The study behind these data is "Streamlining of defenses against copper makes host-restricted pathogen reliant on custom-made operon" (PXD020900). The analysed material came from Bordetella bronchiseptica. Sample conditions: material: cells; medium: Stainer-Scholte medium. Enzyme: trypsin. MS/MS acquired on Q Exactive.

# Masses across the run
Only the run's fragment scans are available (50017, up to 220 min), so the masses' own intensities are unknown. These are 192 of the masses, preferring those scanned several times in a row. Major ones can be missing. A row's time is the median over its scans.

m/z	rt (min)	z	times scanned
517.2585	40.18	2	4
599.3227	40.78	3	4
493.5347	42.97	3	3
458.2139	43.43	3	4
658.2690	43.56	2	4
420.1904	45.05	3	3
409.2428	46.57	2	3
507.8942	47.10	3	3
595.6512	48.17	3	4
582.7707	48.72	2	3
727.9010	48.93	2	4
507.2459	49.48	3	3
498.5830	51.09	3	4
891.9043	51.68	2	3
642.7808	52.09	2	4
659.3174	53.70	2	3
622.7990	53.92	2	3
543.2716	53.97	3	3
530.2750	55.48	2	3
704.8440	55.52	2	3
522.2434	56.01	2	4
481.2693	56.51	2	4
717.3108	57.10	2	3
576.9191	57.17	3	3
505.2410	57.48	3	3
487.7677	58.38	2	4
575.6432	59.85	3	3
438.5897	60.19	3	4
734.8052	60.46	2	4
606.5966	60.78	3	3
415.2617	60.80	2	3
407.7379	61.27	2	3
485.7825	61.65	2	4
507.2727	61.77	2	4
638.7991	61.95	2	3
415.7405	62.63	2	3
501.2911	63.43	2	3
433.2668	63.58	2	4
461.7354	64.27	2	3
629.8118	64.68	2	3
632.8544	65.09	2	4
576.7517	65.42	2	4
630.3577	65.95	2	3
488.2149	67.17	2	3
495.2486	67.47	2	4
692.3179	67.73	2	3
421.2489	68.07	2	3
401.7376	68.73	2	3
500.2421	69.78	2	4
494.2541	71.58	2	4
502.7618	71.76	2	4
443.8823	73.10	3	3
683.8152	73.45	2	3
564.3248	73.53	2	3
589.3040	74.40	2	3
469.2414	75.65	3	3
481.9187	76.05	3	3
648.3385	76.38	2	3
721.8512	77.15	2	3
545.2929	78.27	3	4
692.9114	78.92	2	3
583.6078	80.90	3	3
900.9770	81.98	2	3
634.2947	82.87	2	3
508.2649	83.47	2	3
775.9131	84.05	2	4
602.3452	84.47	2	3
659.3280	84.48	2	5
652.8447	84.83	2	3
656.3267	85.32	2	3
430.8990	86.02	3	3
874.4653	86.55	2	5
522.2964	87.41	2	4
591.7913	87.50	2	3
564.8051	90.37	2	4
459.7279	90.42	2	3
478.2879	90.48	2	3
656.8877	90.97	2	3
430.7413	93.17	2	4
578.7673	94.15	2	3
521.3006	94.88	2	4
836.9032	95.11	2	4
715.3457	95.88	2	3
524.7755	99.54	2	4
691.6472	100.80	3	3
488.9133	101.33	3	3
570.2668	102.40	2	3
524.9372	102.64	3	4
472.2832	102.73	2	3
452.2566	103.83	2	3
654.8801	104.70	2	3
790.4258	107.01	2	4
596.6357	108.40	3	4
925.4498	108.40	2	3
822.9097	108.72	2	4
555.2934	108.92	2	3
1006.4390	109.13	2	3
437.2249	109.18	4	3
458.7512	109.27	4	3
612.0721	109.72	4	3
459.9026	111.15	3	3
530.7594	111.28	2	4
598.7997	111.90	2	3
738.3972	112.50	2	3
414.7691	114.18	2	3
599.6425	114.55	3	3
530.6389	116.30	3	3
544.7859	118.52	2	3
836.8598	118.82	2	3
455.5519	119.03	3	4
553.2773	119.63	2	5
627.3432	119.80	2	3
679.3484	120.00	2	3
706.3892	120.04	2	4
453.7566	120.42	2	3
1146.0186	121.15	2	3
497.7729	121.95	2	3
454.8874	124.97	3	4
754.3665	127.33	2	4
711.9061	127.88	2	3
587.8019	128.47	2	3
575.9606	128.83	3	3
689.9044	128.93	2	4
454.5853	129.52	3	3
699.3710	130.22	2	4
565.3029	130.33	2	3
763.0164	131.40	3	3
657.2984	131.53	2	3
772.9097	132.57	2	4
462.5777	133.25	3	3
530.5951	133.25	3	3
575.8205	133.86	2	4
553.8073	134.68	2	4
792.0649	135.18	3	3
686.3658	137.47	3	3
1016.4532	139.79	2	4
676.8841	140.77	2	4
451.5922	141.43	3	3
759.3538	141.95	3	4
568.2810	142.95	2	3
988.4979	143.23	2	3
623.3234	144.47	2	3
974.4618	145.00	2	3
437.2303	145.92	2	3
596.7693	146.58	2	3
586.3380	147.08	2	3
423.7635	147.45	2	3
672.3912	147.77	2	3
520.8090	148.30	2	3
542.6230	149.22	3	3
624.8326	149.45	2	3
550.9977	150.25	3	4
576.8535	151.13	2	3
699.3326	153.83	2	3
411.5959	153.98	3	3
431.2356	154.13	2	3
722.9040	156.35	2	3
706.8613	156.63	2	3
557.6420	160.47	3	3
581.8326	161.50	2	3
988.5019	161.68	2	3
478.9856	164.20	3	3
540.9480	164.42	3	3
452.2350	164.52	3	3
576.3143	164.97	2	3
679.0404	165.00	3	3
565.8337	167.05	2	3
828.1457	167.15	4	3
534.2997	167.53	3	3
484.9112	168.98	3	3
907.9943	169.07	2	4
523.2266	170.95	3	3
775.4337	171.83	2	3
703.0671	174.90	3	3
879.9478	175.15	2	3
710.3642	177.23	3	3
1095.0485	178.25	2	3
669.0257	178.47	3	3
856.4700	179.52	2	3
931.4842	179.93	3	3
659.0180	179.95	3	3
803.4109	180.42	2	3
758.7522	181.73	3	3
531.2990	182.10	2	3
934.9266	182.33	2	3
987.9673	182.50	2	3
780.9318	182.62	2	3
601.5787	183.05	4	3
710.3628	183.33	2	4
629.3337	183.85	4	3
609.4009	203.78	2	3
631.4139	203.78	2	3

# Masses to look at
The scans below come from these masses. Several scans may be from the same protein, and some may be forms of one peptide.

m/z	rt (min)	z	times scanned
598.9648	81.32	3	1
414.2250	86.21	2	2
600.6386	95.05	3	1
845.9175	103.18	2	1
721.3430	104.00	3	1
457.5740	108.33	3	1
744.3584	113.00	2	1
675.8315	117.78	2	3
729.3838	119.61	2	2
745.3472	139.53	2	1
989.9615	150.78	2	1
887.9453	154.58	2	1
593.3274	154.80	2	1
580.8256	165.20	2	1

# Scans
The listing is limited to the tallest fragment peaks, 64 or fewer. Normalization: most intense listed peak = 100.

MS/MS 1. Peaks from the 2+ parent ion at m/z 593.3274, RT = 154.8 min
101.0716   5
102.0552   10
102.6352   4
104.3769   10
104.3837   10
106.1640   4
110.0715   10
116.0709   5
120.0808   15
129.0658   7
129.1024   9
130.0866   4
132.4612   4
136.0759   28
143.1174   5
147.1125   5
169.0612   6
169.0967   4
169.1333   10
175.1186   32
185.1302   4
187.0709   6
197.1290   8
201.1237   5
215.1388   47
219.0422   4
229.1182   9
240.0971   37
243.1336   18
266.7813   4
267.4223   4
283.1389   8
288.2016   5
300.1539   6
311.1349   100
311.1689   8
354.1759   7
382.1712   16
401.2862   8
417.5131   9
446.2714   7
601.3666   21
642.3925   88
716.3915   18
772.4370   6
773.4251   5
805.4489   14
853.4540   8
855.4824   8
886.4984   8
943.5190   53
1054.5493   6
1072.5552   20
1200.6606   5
First choice: IEGGLDAELLR
Reliability: confident, 99%
Competing matches: none
Source protein: N-acetyltransferase YedL (L490_5127, A0ABR4RG72)
What each peak is: y1 at 175.1186; y2 at 288.2016; y3 at 401.2862; y5 at 601.3666; y6 at 716.3915; y8 at 886.4984; y9 at 943.5190; y10 at 1072.5552; b2 at 243.1336; b3 at 300.1539; y10-H2O at 1054.5493; a2 at 215.1388; immonium E at 102.0552

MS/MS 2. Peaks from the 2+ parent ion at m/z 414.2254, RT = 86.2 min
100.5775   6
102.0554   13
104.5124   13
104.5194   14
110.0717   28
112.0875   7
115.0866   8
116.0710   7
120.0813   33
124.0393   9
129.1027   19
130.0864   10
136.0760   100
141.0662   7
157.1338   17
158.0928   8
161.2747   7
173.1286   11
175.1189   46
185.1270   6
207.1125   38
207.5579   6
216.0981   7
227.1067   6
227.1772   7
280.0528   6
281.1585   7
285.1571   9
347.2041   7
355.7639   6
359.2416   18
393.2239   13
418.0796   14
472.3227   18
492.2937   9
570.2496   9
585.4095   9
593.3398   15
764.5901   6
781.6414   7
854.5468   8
First choice: AYTVFAR
Reliability: fairly confident, 95%
Competing matches: none
Source protein: Peptidoglycan D,D-transpeptidase FtsI (ftsI, A0ABR4RAF9)
What each peak is: y1 at 175.1189; y3 at 393.2239; y4 at 492.2937; y5 at 593.3398; y1-NH3 at 158.0928; a2 at 207.1125; immonium R-NH3 at 112.0875; immonium F at 120.0813; immonium Y at 136.0760

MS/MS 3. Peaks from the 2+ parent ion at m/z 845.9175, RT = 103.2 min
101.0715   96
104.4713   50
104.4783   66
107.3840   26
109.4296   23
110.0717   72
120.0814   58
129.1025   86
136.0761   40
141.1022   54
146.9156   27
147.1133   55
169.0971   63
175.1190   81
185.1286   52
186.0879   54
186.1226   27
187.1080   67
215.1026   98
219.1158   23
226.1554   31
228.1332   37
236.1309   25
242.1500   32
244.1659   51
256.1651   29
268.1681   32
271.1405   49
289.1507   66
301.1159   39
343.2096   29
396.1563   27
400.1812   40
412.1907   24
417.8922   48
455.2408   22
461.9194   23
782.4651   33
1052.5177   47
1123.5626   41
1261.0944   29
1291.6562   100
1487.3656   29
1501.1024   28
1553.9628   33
First choice: VDGQPAAGDTYAVTTPK
Reliability: fairly confident, 90%
Competing matches: none
Source protein: Flagellar hook-associated protein 3-like protein (L490_2370, A0ABR4RF70)
What each peak is: y1 at 147.1133; y2 at 244.1659; y10 at 1052.5177; y11 at 1123.5626; y13 at 1291.6562; b2 at 215.1026; b4 at 400.1812; y1-H2O at 129.1025; y2-H2O at 226.1554; a2 at 187.1080; int(DGQ) at 301.1159; immonium Q at 101.0715; immonium Y at 136.0761

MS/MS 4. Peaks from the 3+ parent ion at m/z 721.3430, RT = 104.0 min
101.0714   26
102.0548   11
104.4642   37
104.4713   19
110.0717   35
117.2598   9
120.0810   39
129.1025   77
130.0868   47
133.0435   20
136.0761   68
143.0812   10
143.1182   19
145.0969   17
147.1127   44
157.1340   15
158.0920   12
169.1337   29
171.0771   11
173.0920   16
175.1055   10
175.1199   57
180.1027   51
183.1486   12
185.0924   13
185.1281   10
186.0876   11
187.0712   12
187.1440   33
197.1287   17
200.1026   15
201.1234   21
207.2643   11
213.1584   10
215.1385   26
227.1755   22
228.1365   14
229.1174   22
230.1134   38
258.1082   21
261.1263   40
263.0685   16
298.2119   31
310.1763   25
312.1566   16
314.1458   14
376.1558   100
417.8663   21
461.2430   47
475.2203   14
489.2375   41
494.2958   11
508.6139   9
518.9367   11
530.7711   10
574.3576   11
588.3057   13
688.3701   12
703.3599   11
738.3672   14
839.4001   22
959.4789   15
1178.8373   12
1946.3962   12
First choice: no peptide assigned

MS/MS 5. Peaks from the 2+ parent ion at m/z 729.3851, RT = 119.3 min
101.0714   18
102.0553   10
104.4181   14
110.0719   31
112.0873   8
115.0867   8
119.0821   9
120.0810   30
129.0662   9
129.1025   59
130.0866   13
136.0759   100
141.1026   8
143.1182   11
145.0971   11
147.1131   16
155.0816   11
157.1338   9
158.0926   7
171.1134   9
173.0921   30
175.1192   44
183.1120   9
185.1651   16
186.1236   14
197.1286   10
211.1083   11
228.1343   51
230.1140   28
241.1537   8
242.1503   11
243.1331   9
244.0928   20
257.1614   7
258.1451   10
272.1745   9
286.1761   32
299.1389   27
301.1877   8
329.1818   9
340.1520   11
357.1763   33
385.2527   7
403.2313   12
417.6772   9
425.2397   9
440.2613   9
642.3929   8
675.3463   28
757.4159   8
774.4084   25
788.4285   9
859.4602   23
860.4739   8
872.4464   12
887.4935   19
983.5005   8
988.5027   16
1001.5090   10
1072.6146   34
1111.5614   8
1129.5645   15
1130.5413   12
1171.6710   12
First choice: LNELEALGNTGAQK
Reliability: confident, 99%
Competing matches: none
Source protein: Flagellar hook-associated protein 3-like protein (L490_2370, A0ABR4RF70)
What each peak is: y1 at 147.1131; y4 at 403.2313; y7 at 675.3463; y8 at 788.4285; y9 at 859.4602; y10 at 988.5027; b2 at 228.1343; b3 at 357.1763; y1-H2O at 129.1025; y1-NH3 at 130.0866; y2-H2O at 257.1614; y2-NH3 at 258.1451; b2-NH3 at 211.1083; b3-NH3 at 340.1520; a3 at 329.1818; int(TGA) at 230.1140; int(ALG) at 242.1503; immonium Q at 101.0714; immonium E at 102.0553

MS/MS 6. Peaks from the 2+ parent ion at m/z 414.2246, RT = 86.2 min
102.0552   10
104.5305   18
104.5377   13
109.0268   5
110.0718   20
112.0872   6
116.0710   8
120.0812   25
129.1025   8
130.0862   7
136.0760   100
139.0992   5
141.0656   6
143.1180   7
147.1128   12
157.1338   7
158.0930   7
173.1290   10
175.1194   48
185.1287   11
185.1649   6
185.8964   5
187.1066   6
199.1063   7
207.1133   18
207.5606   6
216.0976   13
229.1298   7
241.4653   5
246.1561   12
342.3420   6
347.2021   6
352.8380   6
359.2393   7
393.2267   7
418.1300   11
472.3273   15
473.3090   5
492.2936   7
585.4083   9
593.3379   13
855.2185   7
The same precursor as scan 2 and at about the same time. The peaks in common include that scan's y1, y3, y4 and y5.
First choice: AYTVFAR
Reliability: confident, 99%
Competing matches: none
Source protein: Peptidoglycan D,D-transpeptidase FtsI (ftsI, A0ABR4RAF9)
What each peak is: y1 at 175.1194; y2 at 246.1561; y3 at 393.2267; y4 at 492.2936; y5 at 593.3379; y1-NH3 at 158.0930; y2-NH3 at 229.1298; a2 at 207.1133; immonium R-NH3 at 112.0872; immonium F at 120.0812; immonium Y at 136.0760

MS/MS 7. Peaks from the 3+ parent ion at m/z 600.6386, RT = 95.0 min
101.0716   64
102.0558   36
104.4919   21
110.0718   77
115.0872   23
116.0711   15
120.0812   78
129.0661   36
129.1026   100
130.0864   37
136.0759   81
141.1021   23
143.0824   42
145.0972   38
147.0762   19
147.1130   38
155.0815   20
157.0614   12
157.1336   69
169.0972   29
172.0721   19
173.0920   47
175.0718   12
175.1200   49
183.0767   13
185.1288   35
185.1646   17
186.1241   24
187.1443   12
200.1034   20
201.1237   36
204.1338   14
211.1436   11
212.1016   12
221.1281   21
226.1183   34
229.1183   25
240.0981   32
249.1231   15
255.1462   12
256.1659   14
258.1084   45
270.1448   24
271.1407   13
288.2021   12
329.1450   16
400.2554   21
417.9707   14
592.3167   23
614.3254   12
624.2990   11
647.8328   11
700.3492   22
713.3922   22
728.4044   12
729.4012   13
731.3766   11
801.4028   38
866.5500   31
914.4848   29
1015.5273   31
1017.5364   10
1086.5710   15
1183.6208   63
First choice: SSTAAAQPATLTTHTWR
Reliability: confident, 99%
Competing matches: none
Source protein: PF14302 domain protein (L490_2947, A0ABR4RCR7)
What each peak is: y1 at 175.1200; y5 at 700.3492; y6 at 801.4028; y7 at 914.4848; y8 at 1015.5273; y9 at 1086.5710; y10 at 1183.6208; y10++ at 592.3167; b2 at 175.0718; y11-NH3++ at 647.8328; b2-H2O at 157.0614; b3-H2O at 258.1084; b4-H2O at 329.1450; a2 at 147.0762; int(PAT) at 270.1448; int(AAQ) at 271.1407; immonium Q at 101.0716; immonium H at 110.0718

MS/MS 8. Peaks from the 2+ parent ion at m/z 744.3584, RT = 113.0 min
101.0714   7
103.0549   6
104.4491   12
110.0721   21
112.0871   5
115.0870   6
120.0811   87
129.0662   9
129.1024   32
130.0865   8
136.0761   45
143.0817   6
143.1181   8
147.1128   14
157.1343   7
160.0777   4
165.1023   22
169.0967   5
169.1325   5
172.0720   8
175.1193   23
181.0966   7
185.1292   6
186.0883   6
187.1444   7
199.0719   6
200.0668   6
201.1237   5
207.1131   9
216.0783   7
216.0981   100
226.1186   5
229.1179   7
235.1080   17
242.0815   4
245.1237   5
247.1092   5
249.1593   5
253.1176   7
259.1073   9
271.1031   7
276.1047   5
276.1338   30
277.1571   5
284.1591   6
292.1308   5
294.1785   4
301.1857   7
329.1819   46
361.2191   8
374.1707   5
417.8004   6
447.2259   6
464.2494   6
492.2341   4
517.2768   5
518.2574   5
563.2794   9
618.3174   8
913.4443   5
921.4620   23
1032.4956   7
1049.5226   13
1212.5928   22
First choice: FQYQGSTISDVSR
Reliability: confident, 99%
Competing matches: none
Source protein: Peptidoglycan D,D-transpeptidase FtsI (ftsI, A0ABR4RAF9)
What each peak is: y1 at 175.1193; y3 at 361.2191; y5 at 563.2794; y9 at 921.4620; y10 at 1049.5226; y11 at 1212.5928; b2 at 276.1338; y2-NH3 at 245.1237; y10-NH3 at 1032.4956; b2-NH3 at 259.1073; immonium Q at 101.0714; immonium R-NH3 at 112.0871; immonium F at 120.0811; immonium Y at 136.0761

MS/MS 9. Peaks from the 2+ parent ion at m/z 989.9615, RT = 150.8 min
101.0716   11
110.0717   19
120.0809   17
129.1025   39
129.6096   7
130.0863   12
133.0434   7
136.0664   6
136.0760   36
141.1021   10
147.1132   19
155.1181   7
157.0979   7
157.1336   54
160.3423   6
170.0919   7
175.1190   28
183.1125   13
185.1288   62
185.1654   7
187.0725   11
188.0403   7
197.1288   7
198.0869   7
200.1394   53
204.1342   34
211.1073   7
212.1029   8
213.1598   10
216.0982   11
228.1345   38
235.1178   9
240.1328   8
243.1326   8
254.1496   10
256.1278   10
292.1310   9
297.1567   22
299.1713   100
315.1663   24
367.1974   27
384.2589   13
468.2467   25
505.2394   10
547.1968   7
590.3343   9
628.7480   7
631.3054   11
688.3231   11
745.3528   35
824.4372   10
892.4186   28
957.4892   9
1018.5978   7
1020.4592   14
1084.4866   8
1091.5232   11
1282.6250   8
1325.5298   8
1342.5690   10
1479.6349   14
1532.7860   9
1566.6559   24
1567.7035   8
First choice: AINISGGC(+57.02)NAQFGGYTYGK picked at isotope +1
Reliability: confident, 99%
Competing matches: none
Source protein: PF14302 domain protein (L490_2947, A0ABR4RCR7)
What each peak is: y1 at 147.1132; y2 at 204.1342; y3 at 367.1974; y4 at 468.2467; y5 at 631.3054; y6 at 688.3231; y7 at 745.3528; y8 at 892.4186; y10 at 1091.5232; y14 at 1479.6349; y15 at 1566.6559; b2 at 185.1288; b3 at 299.1713; y1-H2O at 129.1025; y1-NH3 at 130.0863; a2 at 157.1336; int(IN-CO) at 200.1394; int(IN) at 228.1345; int(NIS-H2O) at 297.1567; int(NIS) at 315.1663; immonium Q at 101.0716; immonium F at 120.0809; immonium C(cam) at 133.0434; immonium Y at 136.0760

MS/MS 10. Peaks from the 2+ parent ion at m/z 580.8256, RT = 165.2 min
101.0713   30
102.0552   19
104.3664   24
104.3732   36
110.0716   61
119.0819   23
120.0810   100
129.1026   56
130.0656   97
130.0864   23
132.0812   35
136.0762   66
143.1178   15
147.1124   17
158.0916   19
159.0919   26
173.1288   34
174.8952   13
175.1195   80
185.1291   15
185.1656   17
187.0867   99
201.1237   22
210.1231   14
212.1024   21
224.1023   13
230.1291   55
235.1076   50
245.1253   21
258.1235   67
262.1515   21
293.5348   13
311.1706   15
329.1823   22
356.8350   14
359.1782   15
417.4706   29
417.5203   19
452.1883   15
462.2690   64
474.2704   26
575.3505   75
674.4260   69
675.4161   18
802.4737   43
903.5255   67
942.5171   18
First choice: AWTQVLSLSR
Reliability: confident, 99%
Competing matches: none
Source protein: N-acetyltransferase YedL (L490_5127, A0ABR4RG72)
What each peak is: y1 at 175.1195; y2 at 262.1515; y4 at 462.2690; y5 at 575.3505; y6 at 674.4260; y7 at 802.4737; y8 at 903.5255; b2 at 258.1235; b3 at 359.1782; y1-NH3 at 158.0916; y2-NH3 at 245.1253; a2 at 230.1291; int(TQV-H2O) at 311.1706; int(TQV) at 329.1823; immonium Q at 101.0713; immonium W at 159.0919

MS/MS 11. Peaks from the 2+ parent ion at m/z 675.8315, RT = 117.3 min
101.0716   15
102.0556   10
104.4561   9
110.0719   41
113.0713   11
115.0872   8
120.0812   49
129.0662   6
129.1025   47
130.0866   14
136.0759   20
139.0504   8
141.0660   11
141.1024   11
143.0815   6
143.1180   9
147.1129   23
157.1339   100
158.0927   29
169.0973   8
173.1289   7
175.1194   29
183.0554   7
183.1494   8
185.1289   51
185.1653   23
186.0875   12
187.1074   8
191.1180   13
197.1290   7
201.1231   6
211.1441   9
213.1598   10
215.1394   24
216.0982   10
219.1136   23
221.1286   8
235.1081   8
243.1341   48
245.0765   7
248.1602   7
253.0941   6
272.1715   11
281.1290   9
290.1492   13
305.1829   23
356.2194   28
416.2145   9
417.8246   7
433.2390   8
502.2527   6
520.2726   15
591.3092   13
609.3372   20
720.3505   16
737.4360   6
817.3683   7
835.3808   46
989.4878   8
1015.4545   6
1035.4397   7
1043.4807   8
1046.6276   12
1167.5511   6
First choice: none found

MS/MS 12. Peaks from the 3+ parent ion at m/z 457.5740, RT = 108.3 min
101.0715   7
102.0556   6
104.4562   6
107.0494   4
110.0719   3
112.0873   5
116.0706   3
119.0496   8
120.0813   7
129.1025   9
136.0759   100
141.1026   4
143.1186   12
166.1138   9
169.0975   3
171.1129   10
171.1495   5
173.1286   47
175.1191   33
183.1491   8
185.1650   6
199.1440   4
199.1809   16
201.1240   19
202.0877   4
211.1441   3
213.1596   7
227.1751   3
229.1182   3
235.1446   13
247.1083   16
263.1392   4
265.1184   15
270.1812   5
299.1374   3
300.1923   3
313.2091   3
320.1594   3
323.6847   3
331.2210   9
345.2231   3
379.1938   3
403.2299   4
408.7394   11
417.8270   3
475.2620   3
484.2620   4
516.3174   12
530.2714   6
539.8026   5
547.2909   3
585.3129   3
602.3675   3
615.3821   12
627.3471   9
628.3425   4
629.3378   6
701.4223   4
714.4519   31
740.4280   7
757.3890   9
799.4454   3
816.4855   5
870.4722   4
First choice: unidentified

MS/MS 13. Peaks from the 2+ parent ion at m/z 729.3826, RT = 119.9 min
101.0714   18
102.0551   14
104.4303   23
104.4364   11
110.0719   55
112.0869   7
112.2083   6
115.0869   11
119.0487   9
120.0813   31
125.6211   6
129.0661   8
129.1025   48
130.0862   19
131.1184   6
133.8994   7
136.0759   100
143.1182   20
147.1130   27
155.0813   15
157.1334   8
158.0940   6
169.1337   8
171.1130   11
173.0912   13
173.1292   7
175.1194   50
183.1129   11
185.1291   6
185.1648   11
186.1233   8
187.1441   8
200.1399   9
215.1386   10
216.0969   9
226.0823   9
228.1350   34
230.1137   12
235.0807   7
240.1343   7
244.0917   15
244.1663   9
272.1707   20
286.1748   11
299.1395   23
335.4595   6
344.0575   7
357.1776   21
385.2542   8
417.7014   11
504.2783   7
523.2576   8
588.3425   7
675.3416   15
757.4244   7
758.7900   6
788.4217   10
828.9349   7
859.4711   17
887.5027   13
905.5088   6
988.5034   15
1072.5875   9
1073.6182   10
Same precursor as scan 5. The peaks in common include scan 5's b2, b3, y1, y7, y8, y9 and y10.
First choice: LNELEALGNTGAQK
Reliability: confident, 99%
Competing matches: none
Source protein: Flagellar hook-associated protein 3-like protein (L490_2370, A0ABR4RF70)
What each peak is: y1 at 147.1130; y5 at 504.2783; y7 at 675.3416; y8 at 788.4217; y9 at 859.4711; y10 at 988.5034; b2 at 228.1350; b3 at 357.1776; y1-H2O at 129.1025; y1-NH3 at 130.0862; a2 at 200.1399; immonium Q at 101.0714; immonium E at 102.0551

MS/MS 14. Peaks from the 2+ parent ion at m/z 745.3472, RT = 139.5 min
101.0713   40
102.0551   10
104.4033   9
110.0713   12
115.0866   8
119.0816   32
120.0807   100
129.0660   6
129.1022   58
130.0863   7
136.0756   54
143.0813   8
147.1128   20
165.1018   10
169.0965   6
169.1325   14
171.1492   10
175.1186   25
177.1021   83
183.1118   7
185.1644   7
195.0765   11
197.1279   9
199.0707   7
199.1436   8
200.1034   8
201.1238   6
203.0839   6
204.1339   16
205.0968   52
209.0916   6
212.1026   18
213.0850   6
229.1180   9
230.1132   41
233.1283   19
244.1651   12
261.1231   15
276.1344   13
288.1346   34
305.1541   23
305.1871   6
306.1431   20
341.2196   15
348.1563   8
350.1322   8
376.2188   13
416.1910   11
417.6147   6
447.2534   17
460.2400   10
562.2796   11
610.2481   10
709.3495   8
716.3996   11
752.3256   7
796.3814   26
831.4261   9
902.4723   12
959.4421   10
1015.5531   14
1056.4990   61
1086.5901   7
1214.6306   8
First choice: GFTQPYSFDAATGK
Reliability: fairly confident, 90%
Competing matches: none
Source protein: Flagellar hook-associated protein 3-like protein (L490_2370, A0ABR4RF70)
What each peak is: y1 at 147.1128; y2 at 204.1339; y4 at 376.2188; y5 at 447.2534; y6 at 562.2796; y7 at 709.3495; y8 at 796.3814; y9 at 959.4421; y10 at 1056.4990; b2 at 205.0968; b3 at 306.1431; y1-H2O at 129.1022; y1-NH3 at 130.0863; b3-H2O at 288.1346; b4-H2O at 416.1910; a2 at 177.1021; int(AA-CO) at 115.0866; int(AA) at 143.0813; int(TQ-H2O) at 212.1026; int(TQ) at 230.1132; int(PY-CO) at 233.1283; int(PY) at 261.1231; int(PYS) at 348.1563; int(SFD) at 350.1322; int(PYSFD) at 610.2481; immonium Q at 101.0713; immonium F at 120.0807; immonium Y at 136.0756

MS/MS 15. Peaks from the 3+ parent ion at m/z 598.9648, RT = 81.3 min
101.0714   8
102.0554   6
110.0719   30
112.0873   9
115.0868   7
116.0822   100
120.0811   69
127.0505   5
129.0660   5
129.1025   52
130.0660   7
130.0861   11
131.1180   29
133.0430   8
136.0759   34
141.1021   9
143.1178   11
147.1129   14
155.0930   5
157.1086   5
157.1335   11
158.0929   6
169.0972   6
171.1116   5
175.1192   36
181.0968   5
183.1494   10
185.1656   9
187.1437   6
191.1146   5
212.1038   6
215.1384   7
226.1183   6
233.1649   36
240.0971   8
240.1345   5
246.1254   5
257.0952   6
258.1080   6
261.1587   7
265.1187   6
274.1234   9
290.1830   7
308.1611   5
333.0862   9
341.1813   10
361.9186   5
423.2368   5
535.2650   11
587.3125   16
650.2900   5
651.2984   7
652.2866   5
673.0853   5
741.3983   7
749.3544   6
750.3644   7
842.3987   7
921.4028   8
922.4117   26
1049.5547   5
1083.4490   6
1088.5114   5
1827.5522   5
First choice: no peptide assigned

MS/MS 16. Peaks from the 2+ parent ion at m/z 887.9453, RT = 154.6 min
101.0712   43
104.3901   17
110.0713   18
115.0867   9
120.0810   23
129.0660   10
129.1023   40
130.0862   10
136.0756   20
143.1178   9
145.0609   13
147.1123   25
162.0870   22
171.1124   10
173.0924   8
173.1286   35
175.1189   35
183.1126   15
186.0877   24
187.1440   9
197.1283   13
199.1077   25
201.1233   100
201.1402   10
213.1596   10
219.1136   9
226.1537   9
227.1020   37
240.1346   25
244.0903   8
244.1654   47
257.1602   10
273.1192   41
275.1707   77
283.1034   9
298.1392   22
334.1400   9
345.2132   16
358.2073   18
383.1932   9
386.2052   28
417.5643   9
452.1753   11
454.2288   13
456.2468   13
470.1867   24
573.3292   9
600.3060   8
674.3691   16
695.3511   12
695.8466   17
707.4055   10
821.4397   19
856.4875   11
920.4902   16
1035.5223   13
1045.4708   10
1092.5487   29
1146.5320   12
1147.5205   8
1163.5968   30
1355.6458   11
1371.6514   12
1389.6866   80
First choice: LSGQPEAGDVFTVETPK
Reliability: confident, 99%
Competing matches: none
Source protein: Flagellar hook-associated protein 3-like protein (L490_2370, A0ABR4RF70)
What each peak is: y1 at 147.1123; y2 at 244.1654; y3 at 345.2132; y5 at 573.3292; y6 at 674.3691; y7 at 821.4397; y9 at 1035.5223; y10 at 1092.5487; y11 at 1163.5968; y13 at 1389.6866; y13++ at 695.3511; b2 at 201.1233; b4 at 386.2052; y1-H2O at 129.1023; y1-NH3 at 130.0862; y2-H2O at 226.1537; y4-H2O at 456.2468; b2-H2O at 183.1126; b3-H2O at 240.1346; a2 at 173.1286; a4 at 358.2073; int(AG) at 129.0660; int(SG) at 145.0609; int(TP-CO) at 171.1124; int(GQ) at 186.0877; int(TP) at 199.1077; int(PE) at 227.1020; int(AGD) at 244.0903; int(SGQ) at 273.1192; int(PEA) at 298.1392; int(PEAGD) at 470.1867; immonium Q at 101.0712; immonium F at 120.0810; y13++ isotope at 695.8466

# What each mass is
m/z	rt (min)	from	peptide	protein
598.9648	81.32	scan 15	not assigned	-
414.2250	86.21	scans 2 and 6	AYTVFAR	ftsI
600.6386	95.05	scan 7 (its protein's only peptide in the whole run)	SSTAAAQPATLTTHTWR	PF14302 domain protein (A0ABR4RCR7) (rests on one peptide)
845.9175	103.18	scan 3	VDGQPAAGDTYAVTTPK	Flagellar hook-associated protein 3-like protein (A0ABR4RF70)
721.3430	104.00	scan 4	not assigned	-
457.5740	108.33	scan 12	not assigned	-
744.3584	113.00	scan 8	FQYQGSTISDVSR	ftsI
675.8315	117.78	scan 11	not assigned	-
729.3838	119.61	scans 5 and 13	LNELEALGNTGAQK	Flagellar hook-associated protein 3-like protein (A0ABR4RF70)
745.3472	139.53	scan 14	GFTQPYSFDAATGK	Flagellar hook-associated protein 3-like protein (A0ABR4RF70)
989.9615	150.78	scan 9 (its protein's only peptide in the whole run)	AINISGGC(+57.02)NAQFGGYTYGK picked at isotope +1	PF14302 domain protein (A0ABR4RCR7) (rests on one peptide)
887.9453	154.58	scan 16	LSGQPEAGDVFTVETPK	Flagellar hook-associated protein 3-like protein (A0ABR4RF70)
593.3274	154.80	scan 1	IEGGLDAELLR	N-acetyltransferase YedL (A0ABR4RG72)
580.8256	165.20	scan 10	AWTQVLSLSR	N-acetyltransferase YedL (A0ABR4RG72)

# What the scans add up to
- Scans 1 and 10: 2 peptides of N-acetyltransferase YedL (L490_5127, A0ABR4RG72). These scans cover residues 11-20 and 239-249 of its 343 residues.
- Scans 2, 6 and 8: 2 peptides of Peptidoglycan D,D-transpeptidase FtsI (ftsI, A0ABR4RAF9). These scans cover residues 326-338 and 423-429 of its 573 residues.
- Scans 3, 5, 13, 14 and 16: 4 peptides of Flagellar hook-associated protein 3-like protein (L490_2370, A0ABR4RF70). These scans cover residues 141-154, 277-293, 371-387 and 447-460 of its 510 residues.
- Scans 7 and 9: 2 peptides of PF14302 domain protein (L490_2947, A0ABR4RCR7). These scans cover residues 62-78 and 109-127 of its 300 residues.